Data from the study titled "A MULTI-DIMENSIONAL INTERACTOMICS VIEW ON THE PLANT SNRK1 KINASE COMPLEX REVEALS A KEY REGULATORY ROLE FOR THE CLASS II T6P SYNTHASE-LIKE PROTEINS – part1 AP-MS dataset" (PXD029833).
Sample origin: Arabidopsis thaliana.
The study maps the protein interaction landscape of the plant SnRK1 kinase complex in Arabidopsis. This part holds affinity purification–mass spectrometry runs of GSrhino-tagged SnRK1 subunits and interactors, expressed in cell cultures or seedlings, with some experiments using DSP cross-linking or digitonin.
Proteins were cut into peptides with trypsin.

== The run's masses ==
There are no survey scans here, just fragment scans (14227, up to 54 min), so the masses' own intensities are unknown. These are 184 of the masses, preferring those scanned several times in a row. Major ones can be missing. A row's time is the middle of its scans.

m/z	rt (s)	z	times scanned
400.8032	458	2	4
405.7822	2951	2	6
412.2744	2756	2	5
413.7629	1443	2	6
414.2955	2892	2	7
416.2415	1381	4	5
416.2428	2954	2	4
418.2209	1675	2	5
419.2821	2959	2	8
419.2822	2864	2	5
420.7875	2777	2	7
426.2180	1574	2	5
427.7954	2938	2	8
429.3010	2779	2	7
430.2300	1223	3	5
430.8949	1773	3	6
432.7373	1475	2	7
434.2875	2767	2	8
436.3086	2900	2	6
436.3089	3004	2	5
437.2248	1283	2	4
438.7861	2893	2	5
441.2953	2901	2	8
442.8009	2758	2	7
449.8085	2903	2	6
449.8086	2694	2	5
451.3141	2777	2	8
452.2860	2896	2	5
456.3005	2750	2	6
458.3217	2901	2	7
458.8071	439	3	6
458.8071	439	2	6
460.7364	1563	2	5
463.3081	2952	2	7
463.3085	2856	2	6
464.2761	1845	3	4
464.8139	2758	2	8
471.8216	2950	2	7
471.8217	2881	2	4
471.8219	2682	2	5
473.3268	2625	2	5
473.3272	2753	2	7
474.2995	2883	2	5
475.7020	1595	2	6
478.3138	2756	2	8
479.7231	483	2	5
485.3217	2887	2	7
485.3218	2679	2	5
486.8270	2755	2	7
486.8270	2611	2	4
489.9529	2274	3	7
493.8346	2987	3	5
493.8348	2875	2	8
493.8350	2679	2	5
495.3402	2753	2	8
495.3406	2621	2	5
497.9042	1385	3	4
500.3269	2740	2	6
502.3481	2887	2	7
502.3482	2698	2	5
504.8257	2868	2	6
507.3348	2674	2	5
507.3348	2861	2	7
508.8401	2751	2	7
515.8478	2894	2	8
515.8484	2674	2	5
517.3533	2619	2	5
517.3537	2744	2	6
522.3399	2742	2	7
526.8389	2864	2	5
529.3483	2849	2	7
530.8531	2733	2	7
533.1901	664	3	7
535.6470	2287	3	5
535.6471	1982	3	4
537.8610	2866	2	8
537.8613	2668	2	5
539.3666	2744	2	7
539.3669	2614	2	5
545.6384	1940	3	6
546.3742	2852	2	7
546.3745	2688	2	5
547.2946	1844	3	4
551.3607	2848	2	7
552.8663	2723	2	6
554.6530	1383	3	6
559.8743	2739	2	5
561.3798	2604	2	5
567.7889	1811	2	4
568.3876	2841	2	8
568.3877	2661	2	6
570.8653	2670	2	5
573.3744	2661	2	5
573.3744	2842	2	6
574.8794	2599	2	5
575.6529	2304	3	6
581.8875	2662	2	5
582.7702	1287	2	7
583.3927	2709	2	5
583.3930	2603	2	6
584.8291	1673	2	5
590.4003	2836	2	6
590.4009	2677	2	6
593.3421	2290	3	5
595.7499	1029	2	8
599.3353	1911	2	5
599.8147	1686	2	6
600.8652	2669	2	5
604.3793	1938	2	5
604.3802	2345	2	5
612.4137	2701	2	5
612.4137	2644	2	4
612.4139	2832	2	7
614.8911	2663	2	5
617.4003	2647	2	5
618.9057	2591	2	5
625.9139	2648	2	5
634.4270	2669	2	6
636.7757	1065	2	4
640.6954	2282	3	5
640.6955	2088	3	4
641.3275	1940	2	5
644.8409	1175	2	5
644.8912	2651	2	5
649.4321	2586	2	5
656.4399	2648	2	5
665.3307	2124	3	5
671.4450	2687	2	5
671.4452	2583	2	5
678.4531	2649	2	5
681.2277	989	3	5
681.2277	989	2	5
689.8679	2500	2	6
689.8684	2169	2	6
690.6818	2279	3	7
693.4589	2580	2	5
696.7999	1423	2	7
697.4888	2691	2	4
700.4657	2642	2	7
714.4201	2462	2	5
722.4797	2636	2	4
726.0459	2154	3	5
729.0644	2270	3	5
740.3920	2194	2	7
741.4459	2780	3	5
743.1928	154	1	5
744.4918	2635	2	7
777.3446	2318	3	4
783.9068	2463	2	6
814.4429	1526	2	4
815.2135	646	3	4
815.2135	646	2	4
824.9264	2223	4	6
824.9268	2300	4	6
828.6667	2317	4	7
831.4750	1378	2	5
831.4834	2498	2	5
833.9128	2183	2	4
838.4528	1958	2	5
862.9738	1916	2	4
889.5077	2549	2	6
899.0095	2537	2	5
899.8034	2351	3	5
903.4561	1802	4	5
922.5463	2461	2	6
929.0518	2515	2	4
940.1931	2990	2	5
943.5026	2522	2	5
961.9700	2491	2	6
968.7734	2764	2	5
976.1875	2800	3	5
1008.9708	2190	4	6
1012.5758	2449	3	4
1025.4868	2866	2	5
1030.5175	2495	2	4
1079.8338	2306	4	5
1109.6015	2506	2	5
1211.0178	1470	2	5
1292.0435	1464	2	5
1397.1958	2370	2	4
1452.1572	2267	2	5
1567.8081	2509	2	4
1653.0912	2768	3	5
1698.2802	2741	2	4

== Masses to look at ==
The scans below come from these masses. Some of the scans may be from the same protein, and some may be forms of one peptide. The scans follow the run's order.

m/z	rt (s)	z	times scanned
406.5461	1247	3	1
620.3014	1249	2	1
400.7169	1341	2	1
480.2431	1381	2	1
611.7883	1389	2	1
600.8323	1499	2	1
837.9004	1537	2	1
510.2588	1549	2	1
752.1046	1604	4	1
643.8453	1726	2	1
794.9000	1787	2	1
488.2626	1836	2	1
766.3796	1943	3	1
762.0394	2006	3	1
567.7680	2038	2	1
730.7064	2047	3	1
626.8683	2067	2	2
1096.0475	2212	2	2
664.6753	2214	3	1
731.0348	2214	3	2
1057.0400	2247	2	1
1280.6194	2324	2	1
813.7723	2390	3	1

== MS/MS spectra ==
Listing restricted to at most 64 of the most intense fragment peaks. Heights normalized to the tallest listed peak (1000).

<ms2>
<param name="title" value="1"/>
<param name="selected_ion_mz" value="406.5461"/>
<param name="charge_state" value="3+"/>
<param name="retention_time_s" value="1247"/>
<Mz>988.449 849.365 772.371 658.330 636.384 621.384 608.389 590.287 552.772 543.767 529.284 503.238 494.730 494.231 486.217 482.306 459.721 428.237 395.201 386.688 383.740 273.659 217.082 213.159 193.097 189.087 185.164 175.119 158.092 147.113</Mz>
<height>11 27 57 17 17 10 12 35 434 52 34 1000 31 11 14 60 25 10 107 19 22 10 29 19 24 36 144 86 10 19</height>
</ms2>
Assignments:
175.119,y1 +R
273.659,y4++ +TNR
395.201,y6++ +NE
459.721,y7++ +E
503.238,y8++ +S
552.772,y9++ +V
213.159,b2 +IV
158.092,y1-NH3
428.237,y3-NH3
529.284,y4-NH3
658.330,y5-NH3
772.371,y6-NH3
386.688,y6-NH3++
988.449,y8-NH3
494.231,y8-H2O++
494.730,y8-NH3++
543.767,y9-H2O++
185.164,a2
189.087,int SE-CO
217.082,int SE
Peptide call: IVSENETNRR (high, 99%)
Protein: GYF domain-containing protein (At1g24300, F4I983)

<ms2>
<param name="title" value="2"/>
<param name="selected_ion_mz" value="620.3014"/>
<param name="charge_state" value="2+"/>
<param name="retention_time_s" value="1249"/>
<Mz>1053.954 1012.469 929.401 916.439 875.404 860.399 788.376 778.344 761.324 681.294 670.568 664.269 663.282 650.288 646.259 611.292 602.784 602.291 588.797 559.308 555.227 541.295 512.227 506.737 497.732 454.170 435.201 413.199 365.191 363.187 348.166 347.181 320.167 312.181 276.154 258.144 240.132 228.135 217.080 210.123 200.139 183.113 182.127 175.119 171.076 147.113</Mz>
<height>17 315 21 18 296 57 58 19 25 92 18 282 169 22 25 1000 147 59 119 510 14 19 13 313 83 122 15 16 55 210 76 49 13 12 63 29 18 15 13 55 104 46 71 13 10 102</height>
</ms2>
Assignments:
147.113,y1 +K
276.154,y2 +E
363.187,y3 +S
559.308,y5 +PV
788.376,y7 +ND
875.404,y8 +S
1012.469,y9 +H
506.737,y9++
228.135,b2 +QV
365.191,b3 +H
681.294,b6 +SND
778.344,b7 +P
258.144,y2-H2O
541.295,y5-H2O
497.732,y9-H2O++
210.123,b2-H2O
347.181,b3-H2O
348.166,b3-NH3
435.201,b4-NH3
663.282,b6-H2O
664.269,b6-NH3
761.324,b7-NH3
200.139,a2
611.292,parent-H2O++
217.080,int SE
413.199,int PVSE
454.170,int HSND
Peptide call: QVHSNDPVSEK (high, 99%)
Protein: Uncharacterized zinc finger CCHC domain-containing protein At4g19190 (At4g19190, Q8VZ67)

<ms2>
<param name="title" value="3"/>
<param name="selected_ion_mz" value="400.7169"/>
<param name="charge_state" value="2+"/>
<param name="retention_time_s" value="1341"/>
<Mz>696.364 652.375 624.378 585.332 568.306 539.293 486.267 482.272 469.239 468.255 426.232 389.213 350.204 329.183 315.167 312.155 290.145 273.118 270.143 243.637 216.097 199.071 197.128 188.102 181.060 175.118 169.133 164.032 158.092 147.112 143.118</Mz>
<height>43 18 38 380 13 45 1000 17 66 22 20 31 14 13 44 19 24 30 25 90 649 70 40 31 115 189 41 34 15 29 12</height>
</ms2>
Assignments:
175.118,y1 +R
290.145,y2 +D
389.213,y3 +V
486.267,y4 +P
243.637,y4++
585.332,y5 +V
216.097,b2 +SQ
315.167,b3 +V
158.092,y1-NH3
273.118,y2-NH3
468.255,y4-H2O
469.239,y4-NH3
568.306,y5-NH3
696.364,y6-NH3
199.071,b2-NH3
188.102,a2
169.133,int VP-CO
197.128,int VP
312.155,int PVD
Peptide call: SQVPVDR (high, 99%)
Protein: SNF1-related protein kinase catalytic subunit alpha KIN11 (KIN11, P92958)

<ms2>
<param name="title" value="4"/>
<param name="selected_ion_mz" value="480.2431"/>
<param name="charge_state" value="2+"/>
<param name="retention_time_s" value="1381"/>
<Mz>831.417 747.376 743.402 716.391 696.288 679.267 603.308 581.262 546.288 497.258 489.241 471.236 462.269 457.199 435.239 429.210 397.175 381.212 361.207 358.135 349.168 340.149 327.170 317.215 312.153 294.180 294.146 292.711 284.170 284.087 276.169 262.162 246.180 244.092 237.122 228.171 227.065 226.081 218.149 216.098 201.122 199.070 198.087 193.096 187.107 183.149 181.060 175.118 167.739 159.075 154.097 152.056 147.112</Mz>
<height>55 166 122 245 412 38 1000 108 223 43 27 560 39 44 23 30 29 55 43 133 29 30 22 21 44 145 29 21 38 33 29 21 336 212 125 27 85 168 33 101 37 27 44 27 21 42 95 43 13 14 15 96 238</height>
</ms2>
Assignments:
147.112,y1 +K
246.180,y2 +V
361.207,y3 +D
546.288,y5 +GQ
603.308,y6 +G
716.391,y7 +I
831.417,y8 +D
244.092,b2 +QD
228.171,y2-H2O
226.081,b2-H2O
227.065,b2-NH3
340.149,b3-NH3
397.175,b4-NH3
581.262,b6-H2O
696.288,b7-H2O
216.098,a2
471.236,parent-H2O++
358.135,int GGQD
Peptide call: QDIGGQDVK (high, 99%)
Protein: Chaperone protein dnaJ GFA2, mitochondrial (GFA2, Q8GWW8)

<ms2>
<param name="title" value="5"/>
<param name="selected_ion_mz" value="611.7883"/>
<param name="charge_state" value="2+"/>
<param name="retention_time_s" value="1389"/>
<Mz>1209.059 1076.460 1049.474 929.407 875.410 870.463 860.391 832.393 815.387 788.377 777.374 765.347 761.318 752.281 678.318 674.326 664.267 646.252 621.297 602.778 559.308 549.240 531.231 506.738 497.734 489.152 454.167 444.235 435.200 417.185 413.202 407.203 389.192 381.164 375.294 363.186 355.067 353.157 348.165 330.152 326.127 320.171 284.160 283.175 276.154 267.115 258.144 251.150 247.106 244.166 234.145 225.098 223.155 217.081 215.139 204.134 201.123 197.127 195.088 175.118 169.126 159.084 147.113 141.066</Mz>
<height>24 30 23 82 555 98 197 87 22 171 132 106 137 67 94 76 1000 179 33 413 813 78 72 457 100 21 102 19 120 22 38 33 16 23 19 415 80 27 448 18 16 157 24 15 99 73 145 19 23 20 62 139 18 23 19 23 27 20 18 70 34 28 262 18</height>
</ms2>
Compared with scan 2, the neutral mass is about 17.03 Da lighter. Recurring here: scan 2's y1, y2, y3, y5, y7, y8 and y9++. Moved by the same mass: scan 2's b3 to 348.165, b6 to 664.267, b7 to 761.318.
Assignments:
147.113,y1 +K
276.154,y2 +E
363.186,y3 +S
559.308,y5 +PV
788.377,y7 +ND
875.410,y8 +S
506.738,y9++ +H
348.165,b3 +[Gln->pyro-Glu]-QVH
435.200,b4 +S
549.240,b5 +N
664.267,b6 +D
761.318,b7 +P
381.164,b7++
860.391,b8 +V
1076.460,b10 +SE
258.144,y2-H2O
497.734,y9-H2O++
330.152,b3-H2O
417.185,b4-H2O
531.231,b5-H2O
646.252,b6-H2O
929.407,b9-H2O
320.171,a3
407.203,a4
832.393,a8
602.778,parent-H2O++
197.127,int PV
217.081,int SE
225.098,int HS
284.160,int PVS
413.202,int PVSE
454.167,int HSND
Peptide call: [Gln->pyro-Glu]-QVHSNDPVSEK (high, 99%)
Protein: Uncharacterized zinc finger CCHC domain-containing protein At4g19190 (At4g19190, Q8VZ67)

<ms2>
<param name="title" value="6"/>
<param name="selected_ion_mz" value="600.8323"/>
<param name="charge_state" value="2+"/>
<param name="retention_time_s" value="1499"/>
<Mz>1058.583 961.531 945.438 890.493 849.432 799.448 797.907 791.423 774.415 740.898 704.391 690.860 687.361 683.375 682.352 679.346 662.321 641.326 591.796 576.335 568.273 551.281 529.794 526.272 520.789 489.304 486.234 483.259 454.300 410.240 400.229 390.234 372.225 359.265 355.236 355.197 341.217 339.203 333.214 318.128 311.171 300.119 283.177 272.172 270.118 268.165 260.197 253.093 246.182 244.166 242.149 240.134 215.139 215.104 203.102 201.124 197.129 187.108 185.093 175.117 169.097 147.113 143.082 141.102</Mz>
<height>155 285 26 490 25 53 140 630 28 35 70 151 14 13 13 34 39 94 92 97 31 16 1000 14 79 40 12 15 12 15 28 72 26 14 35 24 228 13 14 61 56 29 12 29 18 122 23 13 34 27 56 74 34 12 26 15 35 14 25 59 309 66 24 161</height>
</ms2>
Assignments:
147.113,y1 +K
246.182,y2 +V
333.214,y3 +S
390.234,y4 +G
489.304,y5 +V
576.335,y6 +S
704.391,y7 +Q
791.423,y8 +S
890.493,y9 +V
961.531,y10 +A
1058.583,y11 +P
529.794,y11++
143.082,b2 +AA
240.134,b3 +P
311.171,b4 +A
410.240,b5 +V
372.225,y4-H2O
687.361,y7-NH3
520.789,y11-H2O++
283.177,a4
141.102,int AP-CO
169.097,int AP
187.108,int VS
268.165,int PAV
339.203,int APAV
355.197,int PAVS
483.259,int PAVSQ
Peptide call: AAPAVSQSVGSVK (high, 99%)
Protein: Flowering time control protein FCA (C24_LOCUS18204, A0A5S9XUY3)

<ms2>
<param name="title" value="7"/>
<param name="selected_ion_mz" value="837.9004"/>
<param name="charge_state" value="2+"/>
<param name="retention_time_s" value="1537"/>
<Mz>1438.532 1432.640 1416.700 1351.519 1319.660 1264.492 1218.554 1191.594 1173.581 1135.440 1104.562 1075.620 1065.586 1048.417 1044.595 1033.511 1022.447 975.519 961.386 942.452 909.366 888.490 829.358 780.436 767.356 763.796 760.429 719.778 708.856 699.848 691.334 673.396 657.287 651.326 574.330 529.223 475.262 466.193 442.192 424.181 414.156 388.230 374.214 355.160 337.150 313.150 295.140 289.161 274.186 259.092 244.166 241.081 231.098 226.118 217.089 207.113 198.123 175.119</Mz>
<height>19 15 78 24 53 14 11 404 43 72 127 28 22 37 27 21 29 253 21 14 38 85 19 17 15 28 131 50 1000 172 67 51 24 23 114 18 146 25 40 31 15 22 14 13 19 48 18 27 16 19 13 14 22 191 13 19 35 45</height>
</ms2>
Assignments:
175.119,y1 +R
274.186,y2 +V
388.230,y3 +N
475.262,y4 +S
574.330,y5 +V
673.396,y6 +V
760.429,y7 +S
888.490,y8 +Q
975.519,y9 +S
1104.562,y10 +E
1191.594,y11 +S
1319.660,y12 +Q
1416.700,y13 +P
708.856,y13++
259.092,b2 +EE
1173.581,y11-H2O
651.326,y12-H2O++
699.848,y13-H2O++
241.081,b2-H2O
466.193,b4-H2O
231.098,a2
198.123,int PQ-CO
226.118,int PQ
295.140,int PQS-H2O
313.150,int PQS
337.150,int EPQ-H2O
355.160,int EPQ
442.192,int EPQS
529.223,int PQSES
657.287,int PQSESQ
Peptide call: EEPQSESQSVVSNVR (high, 99%)
Protein: GYF domain-containing protein (At1g24300, F4I983)

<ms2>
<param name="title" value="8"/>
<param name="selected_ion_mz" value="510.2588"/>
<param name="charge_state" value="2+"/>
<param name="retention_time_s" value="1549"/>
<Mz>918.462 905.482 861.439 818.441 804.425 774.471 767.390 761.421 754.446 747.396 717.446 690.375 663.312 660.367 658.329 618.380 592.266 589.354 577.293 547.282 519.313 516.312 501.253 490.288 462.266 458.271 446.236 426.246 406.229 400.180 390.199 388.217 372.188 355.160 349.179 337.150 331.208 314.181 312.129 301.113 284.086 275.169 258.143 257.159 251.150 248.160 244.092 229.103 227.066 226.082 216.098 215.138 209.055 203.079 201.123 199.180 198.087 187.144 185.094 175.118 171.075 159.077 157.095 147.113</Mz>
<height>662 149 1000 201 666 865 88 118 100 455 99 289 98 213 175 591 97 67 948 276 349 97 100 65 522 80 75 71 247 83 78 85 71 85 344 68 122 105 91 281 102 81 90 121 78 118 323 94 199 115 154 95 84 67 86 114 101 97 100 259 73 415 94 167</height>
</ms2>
Assignments:
175.118,y1 +R
349.179,y3 +SS
462.266,y4 +L
577.293,y5 +D
690.375,y6 +L
747.396,y7 +G
804.425,y8 +G
861.439,y9 +G
918.462,y10 +G
159.077,b2 +TG
216.098,b3 +G
198.087,b3-H2O
312.129,b5-H2O
501.253,parent-H2O++
201.123,int LS
Peptide call: TGGGGLDLSSR (high, 99%)
Protein: Eukaryotic translation initiation factor 3 subunit C (TIF3C1, O49160)
Likely co-fragmented peptide: DQGVVLGTTK, 2+, precursor 509.28. Ions: y1 147.113, b2 244.092, y2 248.160, b3 301.113, b4 400.180, y4 406.229, y5 519.313, y6 618.380, y7 717.446, y8 774.471

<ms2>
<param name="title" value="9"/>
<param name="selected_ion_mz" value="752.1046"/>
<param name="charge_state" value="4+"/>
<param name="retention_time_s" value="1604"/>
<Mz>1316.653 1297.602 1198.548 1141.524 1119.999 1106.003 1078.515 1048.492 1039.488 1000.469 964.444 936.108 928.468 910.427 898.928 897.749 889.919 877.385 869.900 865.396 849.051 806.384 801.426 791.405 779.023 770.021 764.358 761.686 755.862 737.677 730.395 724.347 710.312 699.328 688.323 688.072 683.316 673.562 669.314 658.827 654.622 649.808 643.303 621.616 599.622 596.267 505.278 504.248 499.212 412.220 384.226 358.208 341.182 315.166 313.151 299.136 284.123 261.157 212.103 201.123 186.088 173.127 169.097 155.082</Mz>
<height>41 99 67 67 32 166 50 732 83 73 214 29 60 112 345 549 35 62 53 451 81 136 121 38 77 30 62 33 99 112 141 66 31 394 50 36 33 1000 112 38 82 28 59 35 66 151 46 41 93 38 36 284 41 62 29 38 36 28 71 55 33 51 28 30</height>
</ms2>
Assignments:
261.157,y2 +NK
358.208,y3 +P
505.278,y4 +F
730.395,y7 +GPA
801.426,y8 +A
1316.653,y13
658.827,y13++
755.862,y15++ +GH
504.248,y15+++
806.384,y16++ +T
898.928,y18++ +GQ
599.622,y18+++
964.444,y19++ +M
643.303,y19+++
1048.492,y21++ +PA
699.328,y21+++
1106.003,y22++ +D
737.677,y22+++
1141.524,y23++ +A
1198.548,y24++ +N
1297.602,y26++ +PT
865.396,y26+++
897.749,y27+++ +P
201.123,b2 +IS
315.166,b4 +GG
412.220,b5 +P
910.427,b10
1078.515,b12 +PA
341.182,y3-NH3
649.808,y13-H2O++
889.919,y18-H2O++
1039.488,y21-H2O++
173.127,a2
384.226,a5
155.082,int GP
169.097,int PA
186.088,int NA
212.103,int PN
284.123,int ADP
299.136,int SGGP
313.151,int PTN
499.212,int PTNAD
596.267,int PPTNAD
Peptide call: ISGGPPTNADPAMGQTGHGTYGHAGPAFPNK (high, 99%)
Protein: DEAD-box ATP-dependent RNA helicase 40 (RH40, Q9SQV1)

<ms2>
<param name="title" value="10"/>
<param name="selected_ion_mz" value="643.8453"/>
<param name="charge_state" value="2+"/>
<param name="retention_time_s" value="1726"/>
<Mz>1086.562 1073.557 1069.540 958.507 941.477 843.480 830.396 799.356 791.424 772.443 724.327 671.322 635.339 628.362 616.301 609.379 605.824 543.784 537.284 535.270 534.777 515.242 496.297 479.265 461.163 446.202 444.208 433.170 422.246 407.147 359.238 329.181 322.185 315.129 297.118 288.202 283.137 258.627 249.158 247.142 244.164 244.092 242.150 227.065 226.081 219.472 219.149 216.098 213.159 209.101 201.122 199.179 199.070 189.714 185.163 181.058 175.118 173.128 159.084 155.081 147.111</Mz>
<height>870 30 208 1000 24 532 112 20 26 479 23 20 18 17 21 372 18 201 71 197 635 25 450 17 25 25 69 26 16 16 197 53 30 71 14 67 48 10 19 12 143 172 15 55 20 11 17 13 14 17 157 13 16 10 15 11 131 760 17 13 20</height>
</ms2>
Assignments:
175.118,y1 +R
288.202,y2 +I
359.238,y3 +A
496.297,y4 +H
609.379,y5 +I
772.443,y6 +Y
843.480,y7 +A
422.246,y7++
958.507,y8 +D
1086.562,y9 +Q
543.784,y9++
201.122,b2 +SI
329.181,b3 +Q
444.208,b4 +D
515.242,b5 +A
479.265,y4-NH3
941.477,y8-NH3
1069.540,y9-NH3
534.777,y9-H2O++
535.270,y9-NH3++
173.128,a2
209.101,int HA
216.098,int QD-CO
242.150,int IQ
244.092,int QD
315.129,int QDA
322.185,int IHA
Peptide call: SIQDAYIHAIR (high, 99%)
Protein: Phospholipase D alpha 1 (PLDALPHA1, Q38882) (or a close relative)

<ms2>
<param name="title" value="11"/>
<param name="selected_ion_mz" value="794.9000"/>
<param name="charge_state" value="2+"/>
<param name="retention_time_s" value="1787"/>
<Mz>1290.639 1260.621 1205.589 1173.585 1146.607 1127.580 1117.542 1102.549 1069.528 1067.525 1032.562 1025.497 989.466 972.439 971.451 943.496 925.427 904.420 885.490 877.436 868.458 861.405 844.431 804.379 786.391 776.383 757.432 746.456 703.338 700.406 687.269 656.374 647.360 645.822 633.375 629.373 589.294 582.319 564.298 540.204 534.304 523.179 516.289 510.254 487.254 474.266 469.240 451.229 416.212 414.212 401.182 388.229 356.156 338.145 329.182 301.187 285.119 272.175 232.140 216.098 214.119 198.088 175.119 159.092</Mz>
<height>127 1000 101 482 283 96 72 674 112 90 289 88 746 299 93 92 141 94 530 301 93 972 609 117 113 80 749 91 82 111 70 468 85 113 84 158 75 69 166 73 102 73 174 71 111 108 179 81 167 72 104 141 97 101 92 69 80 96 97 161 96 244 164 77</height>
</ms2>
Assignments:
175.119,y1 +R
232.140,y2 +G
474.266,y4 +EI
589.294,y5 +D
703.338,y6 +N
804.379,y7 +T
861.405,y8 +G
989.466,y9 +Q
1102.549,y10 +L
1173.585,y11 +A
1260.621,y12 +S
216.098,b3 +GSA
329.182,b4 +L
416.212,b5 +S
487.254,b6 +A
971.451,y9-H2O
972.439,y9-NH3
198.088,b3-H2O
469.240,b6-H2O
582.319,b7-H2O
868.458,b10-H2O
301.187,a4
786.391,parent-NH3++
Peptide call: GSALSALQGTNDEIGR (high, 99%)
Protein: Elongation factor Tu, mitochondrial (TUFA, Q9ZT91)

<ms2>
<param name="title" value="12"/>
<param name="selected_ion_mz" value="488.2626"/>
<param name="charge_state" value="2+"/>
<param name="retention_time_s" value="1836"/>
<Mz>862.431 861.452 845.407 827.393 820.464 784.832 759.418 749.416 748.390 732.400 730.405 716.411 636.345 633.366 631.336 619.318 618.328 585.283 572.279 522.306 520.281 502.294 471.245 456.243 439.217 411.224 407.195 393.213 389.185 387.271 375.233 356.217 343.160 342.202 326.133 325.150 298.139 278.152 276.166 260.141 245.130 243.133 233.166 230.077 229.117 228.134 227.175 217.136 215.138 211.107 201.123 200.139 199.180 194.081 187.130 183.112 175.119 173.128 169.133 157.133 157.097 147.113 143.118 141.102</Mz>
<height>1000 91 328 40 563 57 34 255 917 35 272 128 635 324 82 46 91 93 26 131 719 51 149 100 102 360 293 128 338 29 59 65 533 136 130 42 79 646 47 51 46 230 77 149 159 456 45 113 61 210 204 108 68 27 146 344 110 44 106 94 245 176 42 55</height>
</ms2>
Assignments:
147.113,y1 +K
278.152,y2 +M
407.195,y3 +E
520.281,y4 +L
633.366,y5 +I
748.390,y6 +D
862.431,y7 +N
228.134,b2 +LN
343.160,b3 +D
456.243,b4 +I
260.141,y2-H2O
389.185,y3-H2O
845.407,y7-NH3
211.107,b2-NH3
325.150,b3-H2O
326.133,b3-NH3
439.217,b4-NH3
200.139,a2
199.180,int IL-CO
201.123,int DI-CO
215.138,int LE-CO
227.175,int IL
229.117,int DI
230.077,int ND
243.133,int LE
342.202,int DIL
356.217,int ILE
471.245,int DILE
Peptide call: LNDILEMK (high, 99%)
Protein: DEAD-box ATP-dependent RNA helicase 40 (RH40, Q9SQV1) (or a close relative)
Likely co-fragmented peptide: GVAINFVTR, 2+, precursor 488.78. Ions: b2 157.097, y1 175.119, y2 276.166, y3 375.233, y4 522.306, y5 636.345, y7 820.464

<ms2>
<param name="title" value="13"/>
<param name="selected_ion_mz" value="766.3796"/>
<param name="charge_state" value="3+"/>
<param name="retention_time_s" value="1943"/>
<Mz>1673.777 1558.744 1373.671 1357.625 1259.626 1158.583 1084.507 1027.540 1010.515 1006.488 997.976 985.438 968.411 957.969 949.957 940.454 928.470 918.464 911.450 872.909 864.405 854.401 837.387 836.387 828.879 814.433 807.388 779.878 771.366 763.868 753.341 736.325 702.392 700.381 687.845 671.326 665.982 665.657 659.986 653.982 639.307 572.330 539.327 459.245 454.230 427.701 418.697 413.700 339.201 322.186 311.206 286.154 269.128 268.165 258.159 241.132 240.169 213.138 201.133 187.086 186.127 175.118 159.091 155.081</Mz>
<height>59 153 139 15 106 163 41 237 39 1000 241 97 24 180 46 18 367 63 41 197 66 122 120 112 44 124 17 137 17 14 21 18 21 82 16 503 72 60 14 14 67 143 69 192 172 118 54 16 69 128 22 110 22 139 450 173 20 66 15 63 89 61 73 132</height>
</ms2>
Assignments:
175.118,y1 +R
322.186,y2 +F
459.245,y3 +H
572.330,y4 +L
700.381,y5 +Q
814.433,y6 +N
928.470,y7 +N
1027.540,y8 +V
1158.583,y9 +M
1259.626,y10 +T
1373.671,y11 +N
1558.744,y13 +GQ
779.878,y13++
1673.777,y14 +D
837.387,y14++
872.909,y15++ +A
957.969,y17++ +GL
1006.488,y18++ +P
671.326,y18+++
286.154,b2 +WV
911.450,y7-NH3
1010.515,y8-NH3
771.366,y13-NH3++
828.879,y14-NH3++
997.976,y18-NH3++
258.159,a2
155.081,int PG
268.165,int PGL
339.201,int PGLA
454.230,int PGLAD
159.091,immonium W
Peptide call: WVPGLADGQNTMVNNQLHFR (high, 99%)
Protein: SNF1-related protein kinase catalytic subunit alpha KIN11 (KIN11, P92958)

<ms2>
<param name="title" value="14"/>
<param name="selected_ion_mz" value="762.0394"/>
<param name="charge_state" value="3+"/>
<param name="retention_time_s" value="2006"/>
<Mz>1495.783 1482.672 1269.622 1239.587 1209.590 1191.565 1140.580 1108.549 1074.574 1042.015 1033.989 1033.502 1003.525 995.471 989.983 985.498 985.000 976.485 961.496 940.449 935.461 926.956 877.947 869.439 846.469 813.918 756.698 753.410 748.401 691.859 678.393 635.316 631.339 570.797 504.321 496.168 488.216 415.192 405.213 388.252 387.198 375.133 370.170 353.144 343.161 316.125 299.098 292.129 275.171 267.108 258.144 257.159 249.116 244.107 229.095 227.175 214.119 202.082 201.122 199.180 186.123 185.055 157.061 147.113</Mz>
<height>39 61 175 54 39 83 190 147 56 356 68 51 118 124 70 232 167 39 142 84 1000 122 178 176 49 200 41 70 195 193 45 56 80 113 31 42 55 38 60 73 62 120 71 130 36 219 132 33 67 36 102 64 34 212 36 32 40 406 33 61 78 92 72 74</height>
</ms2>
Assignments:
147.113,y1 +K
275.171,y2 +Q
388.252,y3 +L
631.339,y5 +NE
1003.525,y8 +QLM
1140.580,y9 +H
570.797,y9++
1269.622,y10 +E
635.316,y10++
691.859,y11++ +L
1495.783,y12 +L
748.401,y12++
813.918,y13++ +M
877.947,y14++ +Q
935.461,y15++ +D
985.000,y16++ +V
1042.015,y17++ +N
202.082,b2 +SN
316.125,b3 +N
415.192,b4 +V
257.159,y2-H2O
258.144,y2-NH3
869.439,y14-NH3++
926.956,y15-NH3++
976.485,y16-NH3++
1033.502,y17-NH3++
185.055,b2-NH3
299.098,b3-NH3
387.198,a4
186.123,int NV-CO
214.119,int NV
267.108,int EH
343.161,int VDQ
375.133,int DQM
488.216,int DQML
985.498,y16++ iso1
Peptide call: SNNVDQMLLEHQLMNELQK (high, 99%)
Protein: GYF domain-containing protein (At1g24300, F4I983)
Likely co-fragmented peptide: IITHPNFNGNTLDNDIMLIK, 3+, precursor 761.73. Ions: b2 227.175, y4 504.321, y7 846.469, y8 961.496, b10 1108.549, b11 1209.590

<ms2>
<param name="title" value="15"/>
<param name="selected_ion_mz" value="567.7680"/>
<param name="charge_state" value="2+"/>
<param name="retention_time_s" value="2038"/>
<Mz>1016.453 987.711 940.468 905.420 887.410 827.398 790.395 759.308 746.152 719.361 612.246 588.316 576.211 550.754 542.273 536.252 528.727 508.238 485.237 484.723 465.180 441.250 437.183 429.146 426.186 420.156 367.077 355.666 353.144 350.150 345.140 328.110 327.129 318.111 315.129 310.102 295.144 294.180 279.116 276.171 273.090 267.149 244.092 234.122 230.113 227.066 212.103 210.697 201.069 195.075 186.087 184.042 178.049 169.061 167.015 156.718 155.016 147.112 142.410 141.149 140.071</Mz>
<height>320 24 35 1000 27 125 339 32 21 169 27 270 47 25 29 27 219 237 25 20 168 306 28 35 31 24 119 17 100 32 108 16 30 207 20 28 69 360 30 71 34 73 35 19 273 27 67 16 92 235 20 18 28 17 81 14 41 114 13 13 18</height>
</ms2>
Assignments:
147.112,y1 +K
294.180,y2 +F
441.250,y3 +F
588.316,y4 +F
719.361,y5 +M
790.395,y6 +A
905.420,y7 +D
230.113,b2 +TQ
345.140,b3 +D
276.171,y2-H2O
887.410,y7-H2O
1016.453,y8-NH3
508.238,y8-H2O++
212.103,b2-H2O
327.129,b3-H2O
328.110,b3-NH3
244.092,int QD
267.149,int FF-CO
279.116,int MF
295.144,int FF
315.129,int QDA
318.111,int DAM
350.150,int AMF
426.186,int MFF
465.180,int DAMF
Peptide call: TQDAMFFFK (high, 99%)
Protein: Protein SUPPRESSOR OF K(+) TRANSPORT GROWTH DEFECT 1 (SKD1, Q9ZNT0)

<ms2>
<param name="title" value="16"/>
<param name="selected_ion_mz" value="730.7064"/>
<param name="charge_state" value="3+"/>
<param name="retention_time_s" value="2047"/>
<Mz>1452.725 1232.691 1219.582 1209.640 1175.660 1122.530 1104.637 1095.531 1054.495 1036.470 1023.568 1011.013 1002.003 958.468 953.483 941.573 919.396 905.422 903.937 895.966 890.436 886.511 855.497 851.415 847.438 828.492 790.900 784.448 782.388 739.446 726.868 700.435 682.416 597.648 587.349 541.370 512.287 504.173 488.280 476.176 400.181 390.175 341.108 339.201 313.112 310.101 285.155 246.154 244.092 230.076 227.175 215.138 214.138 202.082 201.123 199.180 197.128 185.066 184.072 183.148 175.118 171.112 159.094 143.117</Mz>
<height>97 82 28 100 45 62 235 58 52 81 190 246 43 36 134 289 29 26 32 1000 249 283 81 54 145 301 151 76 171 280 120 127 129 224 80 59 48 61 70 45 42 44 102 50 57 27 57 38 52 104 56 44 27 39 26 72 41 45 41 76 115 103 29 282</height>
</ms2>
Assignments:
175.118,y1 +R
682.416,y6
739.446,y7 +G
886.511,y8 +F
1023.568,y9 +H
512.287,y9++
1209.640,y10 +W
1452.725,y12 +NE
726.868,y12++
790.900,y13++ +Q
847.438,y14++ +L
895.966,y15++ +P
953.483,y16++ +D
171.112,b2 +GI
285.155,b3 +N
400.181,b4 +D
782.388,y13-NH3++
143.117,a2
199.180,int LI-CO
202.082,int ND-CO
227.175,int LI
230.076,int ND
244.092,int NE
339.201,int PLQ
159.094,immonium W
Peptide call: GINDPLQNEWHFGPSPLIR (high, 99%)
Protein: Chaperone DnaJ-domain superfamily protein (DJC72, Q8L763)

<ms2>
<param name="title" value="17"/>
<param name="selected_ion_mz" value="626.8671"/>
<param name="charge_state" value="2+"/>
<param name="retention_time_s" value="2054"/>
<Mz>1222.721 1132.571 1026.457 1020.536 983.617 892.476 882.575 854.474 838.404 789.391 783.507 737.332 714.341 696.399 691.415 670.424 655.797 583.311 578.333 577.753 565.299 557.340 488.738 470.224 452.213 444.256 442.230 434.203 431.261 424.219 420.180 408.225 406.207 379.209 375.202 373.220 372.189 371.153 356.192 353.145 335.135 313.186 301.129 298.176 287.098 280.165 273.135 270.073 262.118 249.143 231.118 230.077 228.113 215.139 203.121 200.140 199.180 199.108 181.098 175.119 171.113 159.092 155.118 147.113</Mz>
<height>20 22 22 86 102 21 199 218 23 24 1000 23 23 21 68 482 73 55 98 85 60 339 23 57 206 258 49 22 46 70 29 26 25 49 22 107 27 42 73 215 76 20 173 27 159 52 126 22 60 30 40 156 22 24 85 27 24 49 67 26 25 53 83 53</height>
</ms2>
Assignments:
175.119,y1 +R
373.220,y3 +PT
444.256,y4 +A
557.340,y5 +L
670.424,y6 +I
783.507,y7 +L
882.575,y8 +V
983.617,y9 +T
371.153,b4
470.224,b5 +V
583.311,b6 +L
696.399,b7 +I
356.192,y3-NH3
353.145,b4-H2O
452.213,b5-H2O
565.299,b6-H2O
442.230,a5
171.113,int PT-CO
181.098,int PT-H2O
199.108,int PT
280.165,int PTV-H2O
298.176,int PTV
Peptide call: N[Deamidated]GPTVLILAPTR (high, 99%)
Protein: DEAD-box ATP-dependent RNA helicase 40 (RH40, Q9SQV1)

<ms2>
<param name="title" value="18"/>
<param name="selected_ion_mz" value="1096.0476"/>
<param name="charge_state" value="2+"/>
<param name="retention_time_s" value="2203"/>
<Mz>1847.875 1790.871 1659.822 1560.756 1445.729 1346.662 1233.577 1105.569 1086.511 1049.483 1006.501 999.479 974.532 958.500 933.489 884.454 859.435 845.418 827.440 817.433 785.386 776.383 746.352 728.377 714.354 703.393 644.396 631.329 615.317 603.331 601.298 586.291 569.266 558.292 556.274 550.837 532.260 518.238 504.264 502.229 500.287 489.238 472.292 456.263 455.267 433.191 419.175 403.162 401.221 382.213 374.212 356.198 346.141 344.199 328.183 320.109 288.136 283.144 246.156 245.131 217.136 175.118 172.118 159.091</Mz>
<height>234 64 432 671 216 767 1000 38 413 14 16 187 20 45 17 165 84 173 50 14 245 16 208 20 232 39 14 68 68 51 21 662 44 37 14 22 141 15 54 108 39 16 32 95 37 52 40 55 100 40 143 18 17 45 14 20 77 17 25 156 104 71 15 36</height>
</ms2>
Assignments:
175.118,y1 +R
246.156,y2 +A
374.212,y3 +Q
489.238,y4 +D
586.291,y5 +P
714.354,y6 +Q
785.386,y7 +A
884.454,y8 +V
999.479,y9 +D
1086.511,y10 +S
1233.577,y11 +F
1346.662,y12 +I
1445.729,y13 +V
1560.756,y14 +D
1659.822,y15 +V
1790.871,y16 +M
1847.875,y17 +G
245.131,b2 +ML
344.199,b3 +V
401.221,b4 +G
532.260,b5 +M
631.329,b6 +V
746.352,b7 +D
845.418,b8 +V
958.500,b9 +I
1105.569,b10 +F
569.266,y5-NH3
217.136,a2
504.264,a5
603.331,a6
288.136,int VGM
328.183,int DVI
346.141,int MVD
403.162,int GMVD
Peptide call: MLVGMVDVIFSDVAQPDQAR (high, 99%)
Protein: rRNA 2'-O-methyltransferase fibrillarin 1 (FIB1, Q9FEF8) (or a close relative)

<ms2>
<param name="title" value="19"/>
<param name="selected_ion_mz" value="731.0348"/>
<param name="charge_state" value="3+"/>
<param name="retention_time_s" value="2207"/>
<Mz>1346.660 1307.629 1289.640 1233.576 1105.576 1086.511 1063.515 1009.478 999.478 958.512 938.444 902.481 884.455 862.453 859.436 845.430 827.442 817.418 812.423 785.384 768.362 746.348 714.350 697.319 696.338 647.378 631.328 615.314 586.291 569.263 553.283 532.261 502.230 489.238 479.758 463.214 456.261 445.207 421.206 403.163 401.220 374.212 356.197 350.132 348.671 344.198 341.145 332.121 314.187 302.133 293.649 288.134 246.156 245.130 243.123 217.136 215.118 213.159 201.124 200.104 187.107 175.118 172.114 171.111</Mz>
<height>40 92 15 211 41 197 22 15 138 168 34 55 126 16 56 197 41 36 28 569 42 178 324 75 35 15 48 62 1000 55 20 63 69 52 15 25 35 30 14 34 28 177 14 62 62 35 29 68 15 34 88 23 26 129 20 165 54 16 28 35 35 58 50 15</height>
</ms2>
Same neutral mass as scan 18, in a different charge state and at about the same time. Recurring here: scan 18's y5, y6, y7, y8, y9, y10, y11 and y12.
Assignments:
175.118,y1 +R
246.156,y2 +A
374.212,y3 +Q
489.238,y4 +D
586.291,y5 +P
293.649,y5++
714.350,y6 +Q
785.384,y7 +A
884.455,y8 +V
999.478,y9 +D
1086.511,y10 +S
1233.576,y11 +F
1346.660,y12 +I
245.130,b2 +ML
344.198,b3 +V
401.220,b4 +G
532.261,b5 +M
631.328,b6 +V
746.348,b7 +D
845.430,b8 +V
958.512,b9 +I
1105.576,b10 +F
1307.629,b12 +SD
569.263,y5-NH3
696.338,y6-H2O
697.319,y6-NH3
348.671,y6-H2O++
768.362,y7-NH3
217.136,a2
171.111,int VA
213.159,int LV
288.134,int VGM
302.133,int SDV
332.121,int FSD-H2O
341.145,int QPD
350.132,int FSD
403.163,int GMVD
445.207,int MVDV
463.214,int IFSD
Peptide call: MLVGMVDVIFSDVAQPDQAR (high, 99%)
Protein: rRNA 2'-O-methyltransferase fibrillarin 1 (FIB1, Q9FEF8) (or a close relative)

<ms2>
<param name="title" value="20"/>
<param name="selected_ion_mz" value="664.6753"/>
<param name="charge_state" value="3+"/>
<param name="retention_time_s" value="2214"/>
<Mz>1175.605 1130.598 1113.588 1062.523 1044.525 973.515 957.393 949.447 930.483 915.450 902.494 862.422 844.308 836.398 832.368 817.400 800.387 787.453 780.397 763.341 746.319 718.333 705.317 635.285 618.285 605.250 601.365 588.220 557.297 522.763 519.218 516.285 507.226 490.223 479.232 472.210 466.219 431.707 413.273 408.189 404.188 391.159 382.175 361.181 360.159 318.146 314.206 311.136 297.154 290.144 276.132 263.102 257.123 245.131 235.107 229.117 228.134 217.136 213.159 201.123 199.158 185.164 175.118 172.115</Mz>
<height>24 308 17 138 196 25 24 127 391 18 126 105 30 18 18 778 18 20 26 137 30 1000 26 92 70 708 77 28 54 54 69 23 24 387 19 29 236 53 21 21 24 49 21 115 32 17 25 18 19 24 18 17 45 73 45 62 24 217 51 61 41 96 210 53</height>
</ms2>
Assignments:
175.118,y1 +R
290.144,y2 +D
361.181,y3 +A
490.223,y4 +E
605.250,y5 +D
718.333,y6 +L
817.400,y7 +V
930.483,y8 +L
1130.598,y10 +SL
245.131,b2 +MI
360.159,b3 +D
507.226,b4 +F
635.285,b5 +Q
763.341,b6 +Q
949.447,b8 +VS
1062.523,b9 +L
1175.605,b10 +L
472.210,y4-H2O
588.220,y5-NH3
746.319,b6-NH3
217.136,a2
479.232,a4
185.164,int LV-CO
201.123,int SL
213.159,int LV
228.134,int QV
229.117,int ID
235.107,int DF-CO
257.123,int QQ
263.102,int DF
276.132,int FQ
314.206,int SLL
391.159,int DFQ
404.188,int FQQ
413.273,int VSLL
519.218,int DFQQ
Peptide call: MIDFQQVSLLVLDEADR (high, 99%)
Protein: DEAD-box ATP-dependent RNA helicase 40 (RH40, Q9SQV1)

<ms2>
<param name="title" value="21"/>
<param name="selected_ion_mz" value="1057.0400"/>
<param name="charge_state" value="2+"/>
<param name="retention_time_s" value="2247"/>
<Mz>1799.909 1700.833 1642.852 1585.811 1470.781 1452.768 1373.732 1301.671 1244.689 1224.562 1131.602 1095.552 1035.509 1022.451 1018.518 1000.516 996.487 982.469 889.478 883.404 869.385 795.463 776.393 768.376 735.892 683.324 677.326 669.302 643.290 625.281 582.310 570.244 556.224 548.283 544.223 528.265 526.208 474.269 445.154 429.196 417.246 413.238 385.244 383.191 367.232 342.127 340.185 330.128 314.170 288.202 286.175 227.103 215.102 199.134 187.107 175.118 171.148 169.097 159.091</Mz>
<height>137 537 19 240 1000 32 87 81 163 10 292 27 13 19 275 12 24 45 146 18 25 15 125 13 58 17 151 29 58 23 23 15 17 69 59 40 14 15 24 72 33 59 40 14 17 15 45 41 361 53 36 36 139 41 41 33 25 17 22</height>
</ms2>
Assignments:
175.118,y1 +R
288.202,y2 +L
417.246,y3 +E
548.283,y4 +M
677.326,y5 +E
776.393,y6 +V
889.478,y7 +L
1018.518,y8 +E
1131.602,y9 +L
1244.689,y10 +L
1373.732,y11 +E
1470.781,y12 +P
735.892,y12++
1585.811,y13 +D
1700.833,y14 +D
1799.909,y15 +V
215.102,b2 +VD
314.170,b3 +V
413.238,b4 +V
528.265,b5 +D
643.290,b6 +D
869.385,b8 +PE
982.469,b9 +L
1095.552,b10 +L
1000.516,y8-H2O
1452.768,y12-H2O
625.281,b6-H2O
187.107,a2
286.175,a3
385.244,a4
227.103,int PE
330.128,int VDD
340.185,int PEL
342.127,int DPE
429.196,int DVVD
582.310,int PELLE
Peptide call: VDVVDDPELLELVEMELR (high, 99%)
Protein: Elongation factor Tu, mitochondrial (TUFA, Q9ZT91)

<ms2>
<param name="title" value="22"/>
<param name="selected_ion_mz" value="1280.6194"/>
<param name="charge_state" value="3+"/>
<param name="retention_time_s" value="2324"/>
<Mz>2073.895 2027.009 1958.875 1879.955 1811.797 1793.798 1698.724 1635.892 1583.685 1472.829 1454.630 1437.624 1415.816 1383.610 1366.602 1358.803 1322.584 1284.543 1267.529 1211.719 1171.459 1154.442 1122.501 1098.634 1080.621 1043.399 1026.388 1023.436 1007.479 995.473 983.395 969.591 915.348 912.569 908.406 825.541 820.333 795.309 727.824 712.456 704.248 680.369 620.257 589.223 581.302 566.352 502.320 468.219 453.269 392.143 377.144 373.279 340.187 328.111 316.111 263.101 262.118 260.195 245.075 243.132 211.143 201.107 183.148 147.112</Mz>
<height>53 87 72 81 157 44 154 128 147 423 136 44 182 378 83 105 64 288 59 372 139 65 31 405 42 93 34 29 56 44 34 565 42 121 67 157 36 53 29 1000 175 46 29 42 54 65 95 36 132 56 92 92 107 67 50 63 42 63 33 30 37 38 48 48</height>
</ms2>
Assignments:
147.112,y1 +K
260.195,y2 +L
373.279,y3 +I
502.320,y4 +E
712.456,y6 +PI
825.541,y7 +I
912.569,y8 +S
969.591,y9 +G
1098.634,y10 +E
1211.719,y11 +L
1415.816,y13 +GF
1472.829,y14 +G
1635.892,y15 +Y
1879.955,y17 +DE
262.118,b3 +GGF
377.144,b4 +D
589.223,b6 +PD
704.248,b7 +D
915.348,b9 +PN
1043.399,b10 +Q
1171.459,b11 +Q
1284.543,b12 +I
1383.610,b13 +V
1583.685,b15 +AE
1698.724,b16 +D
1811.797,b17 +I
1958.875,b18 +F
2073.895,b19 +D
1080.621,y10-H2O
1154.442,b11-NH3
1437.624,b14-NH3
1793.798,b17-H2O
183.148,int IP-CO
211.143,int IP
243.132,int LE
245.075,int ED
263.101,int FD
316.111,int AED
328.111,int DPD
340.187,int PIE
392.143,int FDE
453.269,int IPIE
468.219,int PNQQ
566.352,int PIEIL
581.302,int PNQQI
680.369,int PNQQIV
Peptide call: GGFDPDDPNQQIVAEDIFDEYGGFLEGSIPIEILK via the M+2 peak (low, 50%); GGFDPDDPNQQIVAEDIFDEYGGFLEGSIPIELLK via the M+2 peak (low, 50%)
The sequence fits with Ile and with Leu.
Protein: Uncharacterized zinc finger CCHC domain-containing protein At4g19190 (At4g19190, Q8VZ67)

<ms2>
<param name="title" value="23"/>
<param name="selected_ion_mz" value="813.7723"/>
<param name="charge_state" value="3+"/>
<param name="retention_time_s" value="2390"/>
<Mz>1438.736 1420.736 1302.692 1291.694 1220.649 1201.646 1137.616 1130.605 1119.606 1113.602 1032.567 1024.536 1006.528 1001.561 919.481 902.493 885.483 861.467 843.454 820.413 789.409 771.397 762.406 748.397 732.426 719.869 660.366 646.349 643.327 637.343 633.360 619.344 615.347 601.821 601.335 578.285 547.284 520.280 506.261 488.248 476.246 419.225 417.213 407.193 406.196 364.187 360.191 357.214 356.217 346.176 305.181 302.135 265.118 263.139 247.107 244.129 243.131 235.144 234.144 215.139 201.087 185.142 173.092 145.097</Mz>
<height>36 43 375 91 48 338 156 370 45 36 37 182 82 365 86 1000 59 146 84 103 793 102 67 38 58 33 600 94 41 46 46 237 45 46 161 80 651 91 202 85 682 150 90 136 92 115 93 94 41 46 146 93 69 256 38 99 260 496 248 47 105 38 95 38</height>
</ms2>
Assignments:
234.144,y2 +SK
305.181,y3 +A
419.225,y4 +N
476.246,y5 +G
547.284,y6 +A
660.366,y7 +L
789.409,y8 +E
902.493,y9 +L
1001.561,y10 +V
1130.605,y11 +E
1201.646,y12 +A
1302.692,y13 +T
263.139,b2 +VY
364.187,b3 +T
506.261,b5 +AA
619.344,b6 +I
732.426,b7 +L
861.467,b8 +E
1024.536,b9 +Y
1137.616,b10 +L
1438.736,b13 +TAE
771.397,y8-H2O
346.176,b3-H2O
417.213,b4-H2O
488.248,b5-H2O
843.454,b8-H2O
1006.528,b9-H2O
1119.606,b10-H2O
1220.649,b11-H2O
1291.694,b12-H2O
1420.736,b13-H2O
235.144,a2
145.097,int TA-CO
173.092,int TA
201.087,int AE
215.139,int LT
244.129,int TAA
247.107,int YT-H2O
265.118,int YT
302.135,int TAE
356.217,int ILE
357.214,int TAAI
406.196,int LEY
407.193,int YTAA
Peptide call: VYTAAILEYLTAEVLELAGNASK (high, 99%)
Protein: Probable histone H2A variant 3 (At1g52740, Q9C944)

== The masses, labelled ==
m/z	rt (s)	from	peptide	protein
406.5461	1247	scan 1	IVSENETNRR	GYF domain-containing protein (F4I983)
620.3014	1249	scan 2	QVHSNDPVSEK	At4g19190
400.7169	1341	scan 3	SQVPVDR	KIN11
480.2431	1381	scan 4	QDIGGQDVK	GFA2
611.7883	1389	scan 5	[Gln->pyro-Glu]-QVHSNDPVSEK	At4g19190
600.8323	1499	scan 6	AAPAVSQSVGSVK	Flowering time control protein FCA (A0A5S9XUY3)
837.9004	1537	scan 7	EEPQSESQSVVSNVR	GYF domain-containing protein (F4I983)
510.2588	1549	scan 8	TGGGGLDLSSR	TIF3C1
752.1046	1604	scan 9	ISGGPPTNADPAMGQTGHGTYGHAGPAFPNK	RH40
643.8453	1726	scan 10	SIQDAYIHAIR	PLDALPHA1 (or a close relative)
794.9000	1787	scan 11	GSALSALQGTNDEIGR	TUFA
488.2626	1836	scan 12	LNDILEMK	RH40 (or a close relative)
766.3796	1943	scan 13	WVPGLADGQNTMVNNQLHFR	KIN11
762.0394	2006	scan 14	SNNVDQMLLEHQLMNELQK	GYF domain-containing protein (F4I983)
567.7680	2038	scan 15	TQDAMFFFK	SKD1
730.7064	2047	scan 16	GINDPLQNEWHFGPSPLIR	DJC72
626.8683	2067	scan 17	N[Deamidated]GPTVLILAPTR	RH40
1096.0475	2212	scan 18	MLVGMVDVIFSDVAQPDQAR	FIB1 (or a close relative)
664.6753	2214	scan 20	MIDFQQVSLLVLDEADR	RH40
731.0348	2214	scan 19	MLVGMVDVIFSDVAQPDQAR	FIB1 (or a close relative)
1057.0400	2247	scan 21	VDVVDDPELLELVEMELR	TUFA
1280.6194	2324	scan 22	GGFDPDDPNQQIVAEDIFDEYGGFLEGSIPIEILK via the M+2 peak (I or L uncertain)	At4g19190
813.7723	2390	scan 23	VYTAAILEYLTAEVLELAGNASK	At1g52740

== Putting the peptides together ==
- Scans 1, 7 and 14: 3 peptides of GYF domain-containing protein (At1g24300, F4I983). These scans cover residues 82-91, 179-193 and 872-890 of its 1495 residues.
- Scans 2, 5 and 22: 2 peptides of Uncharacterized zinc finger CCHC domain-containing protein At4g19190 (At4g19190, Q8VZ67). These scans cover residues 276-310 and 463-473 of its 595 residues.
- Scans 3 and 13: 2 peptides of SNF1-related protein kinase catalytic subunit alpha KIN11 (KIN11, P92958). These scans cover residues 385-391 and 433-452 of its 512 residues.
- Scans 9, 12, 17 and 20: 4 peptides of DEAD-box ATP-dependent RNA helicase 40 (RH40, Q9SQV1). These scans cover residues 365-395, 506-517 and 568-592 of its 1088 residues. 1 of the peptides could also come from a close relative.
- Scans 11 and 21: 2 peptides of Elongation factor Tu, mitochondrial (TUFA, Q9ZT91). These scans cover residues 193-210 and 228-243 of its 454 residues.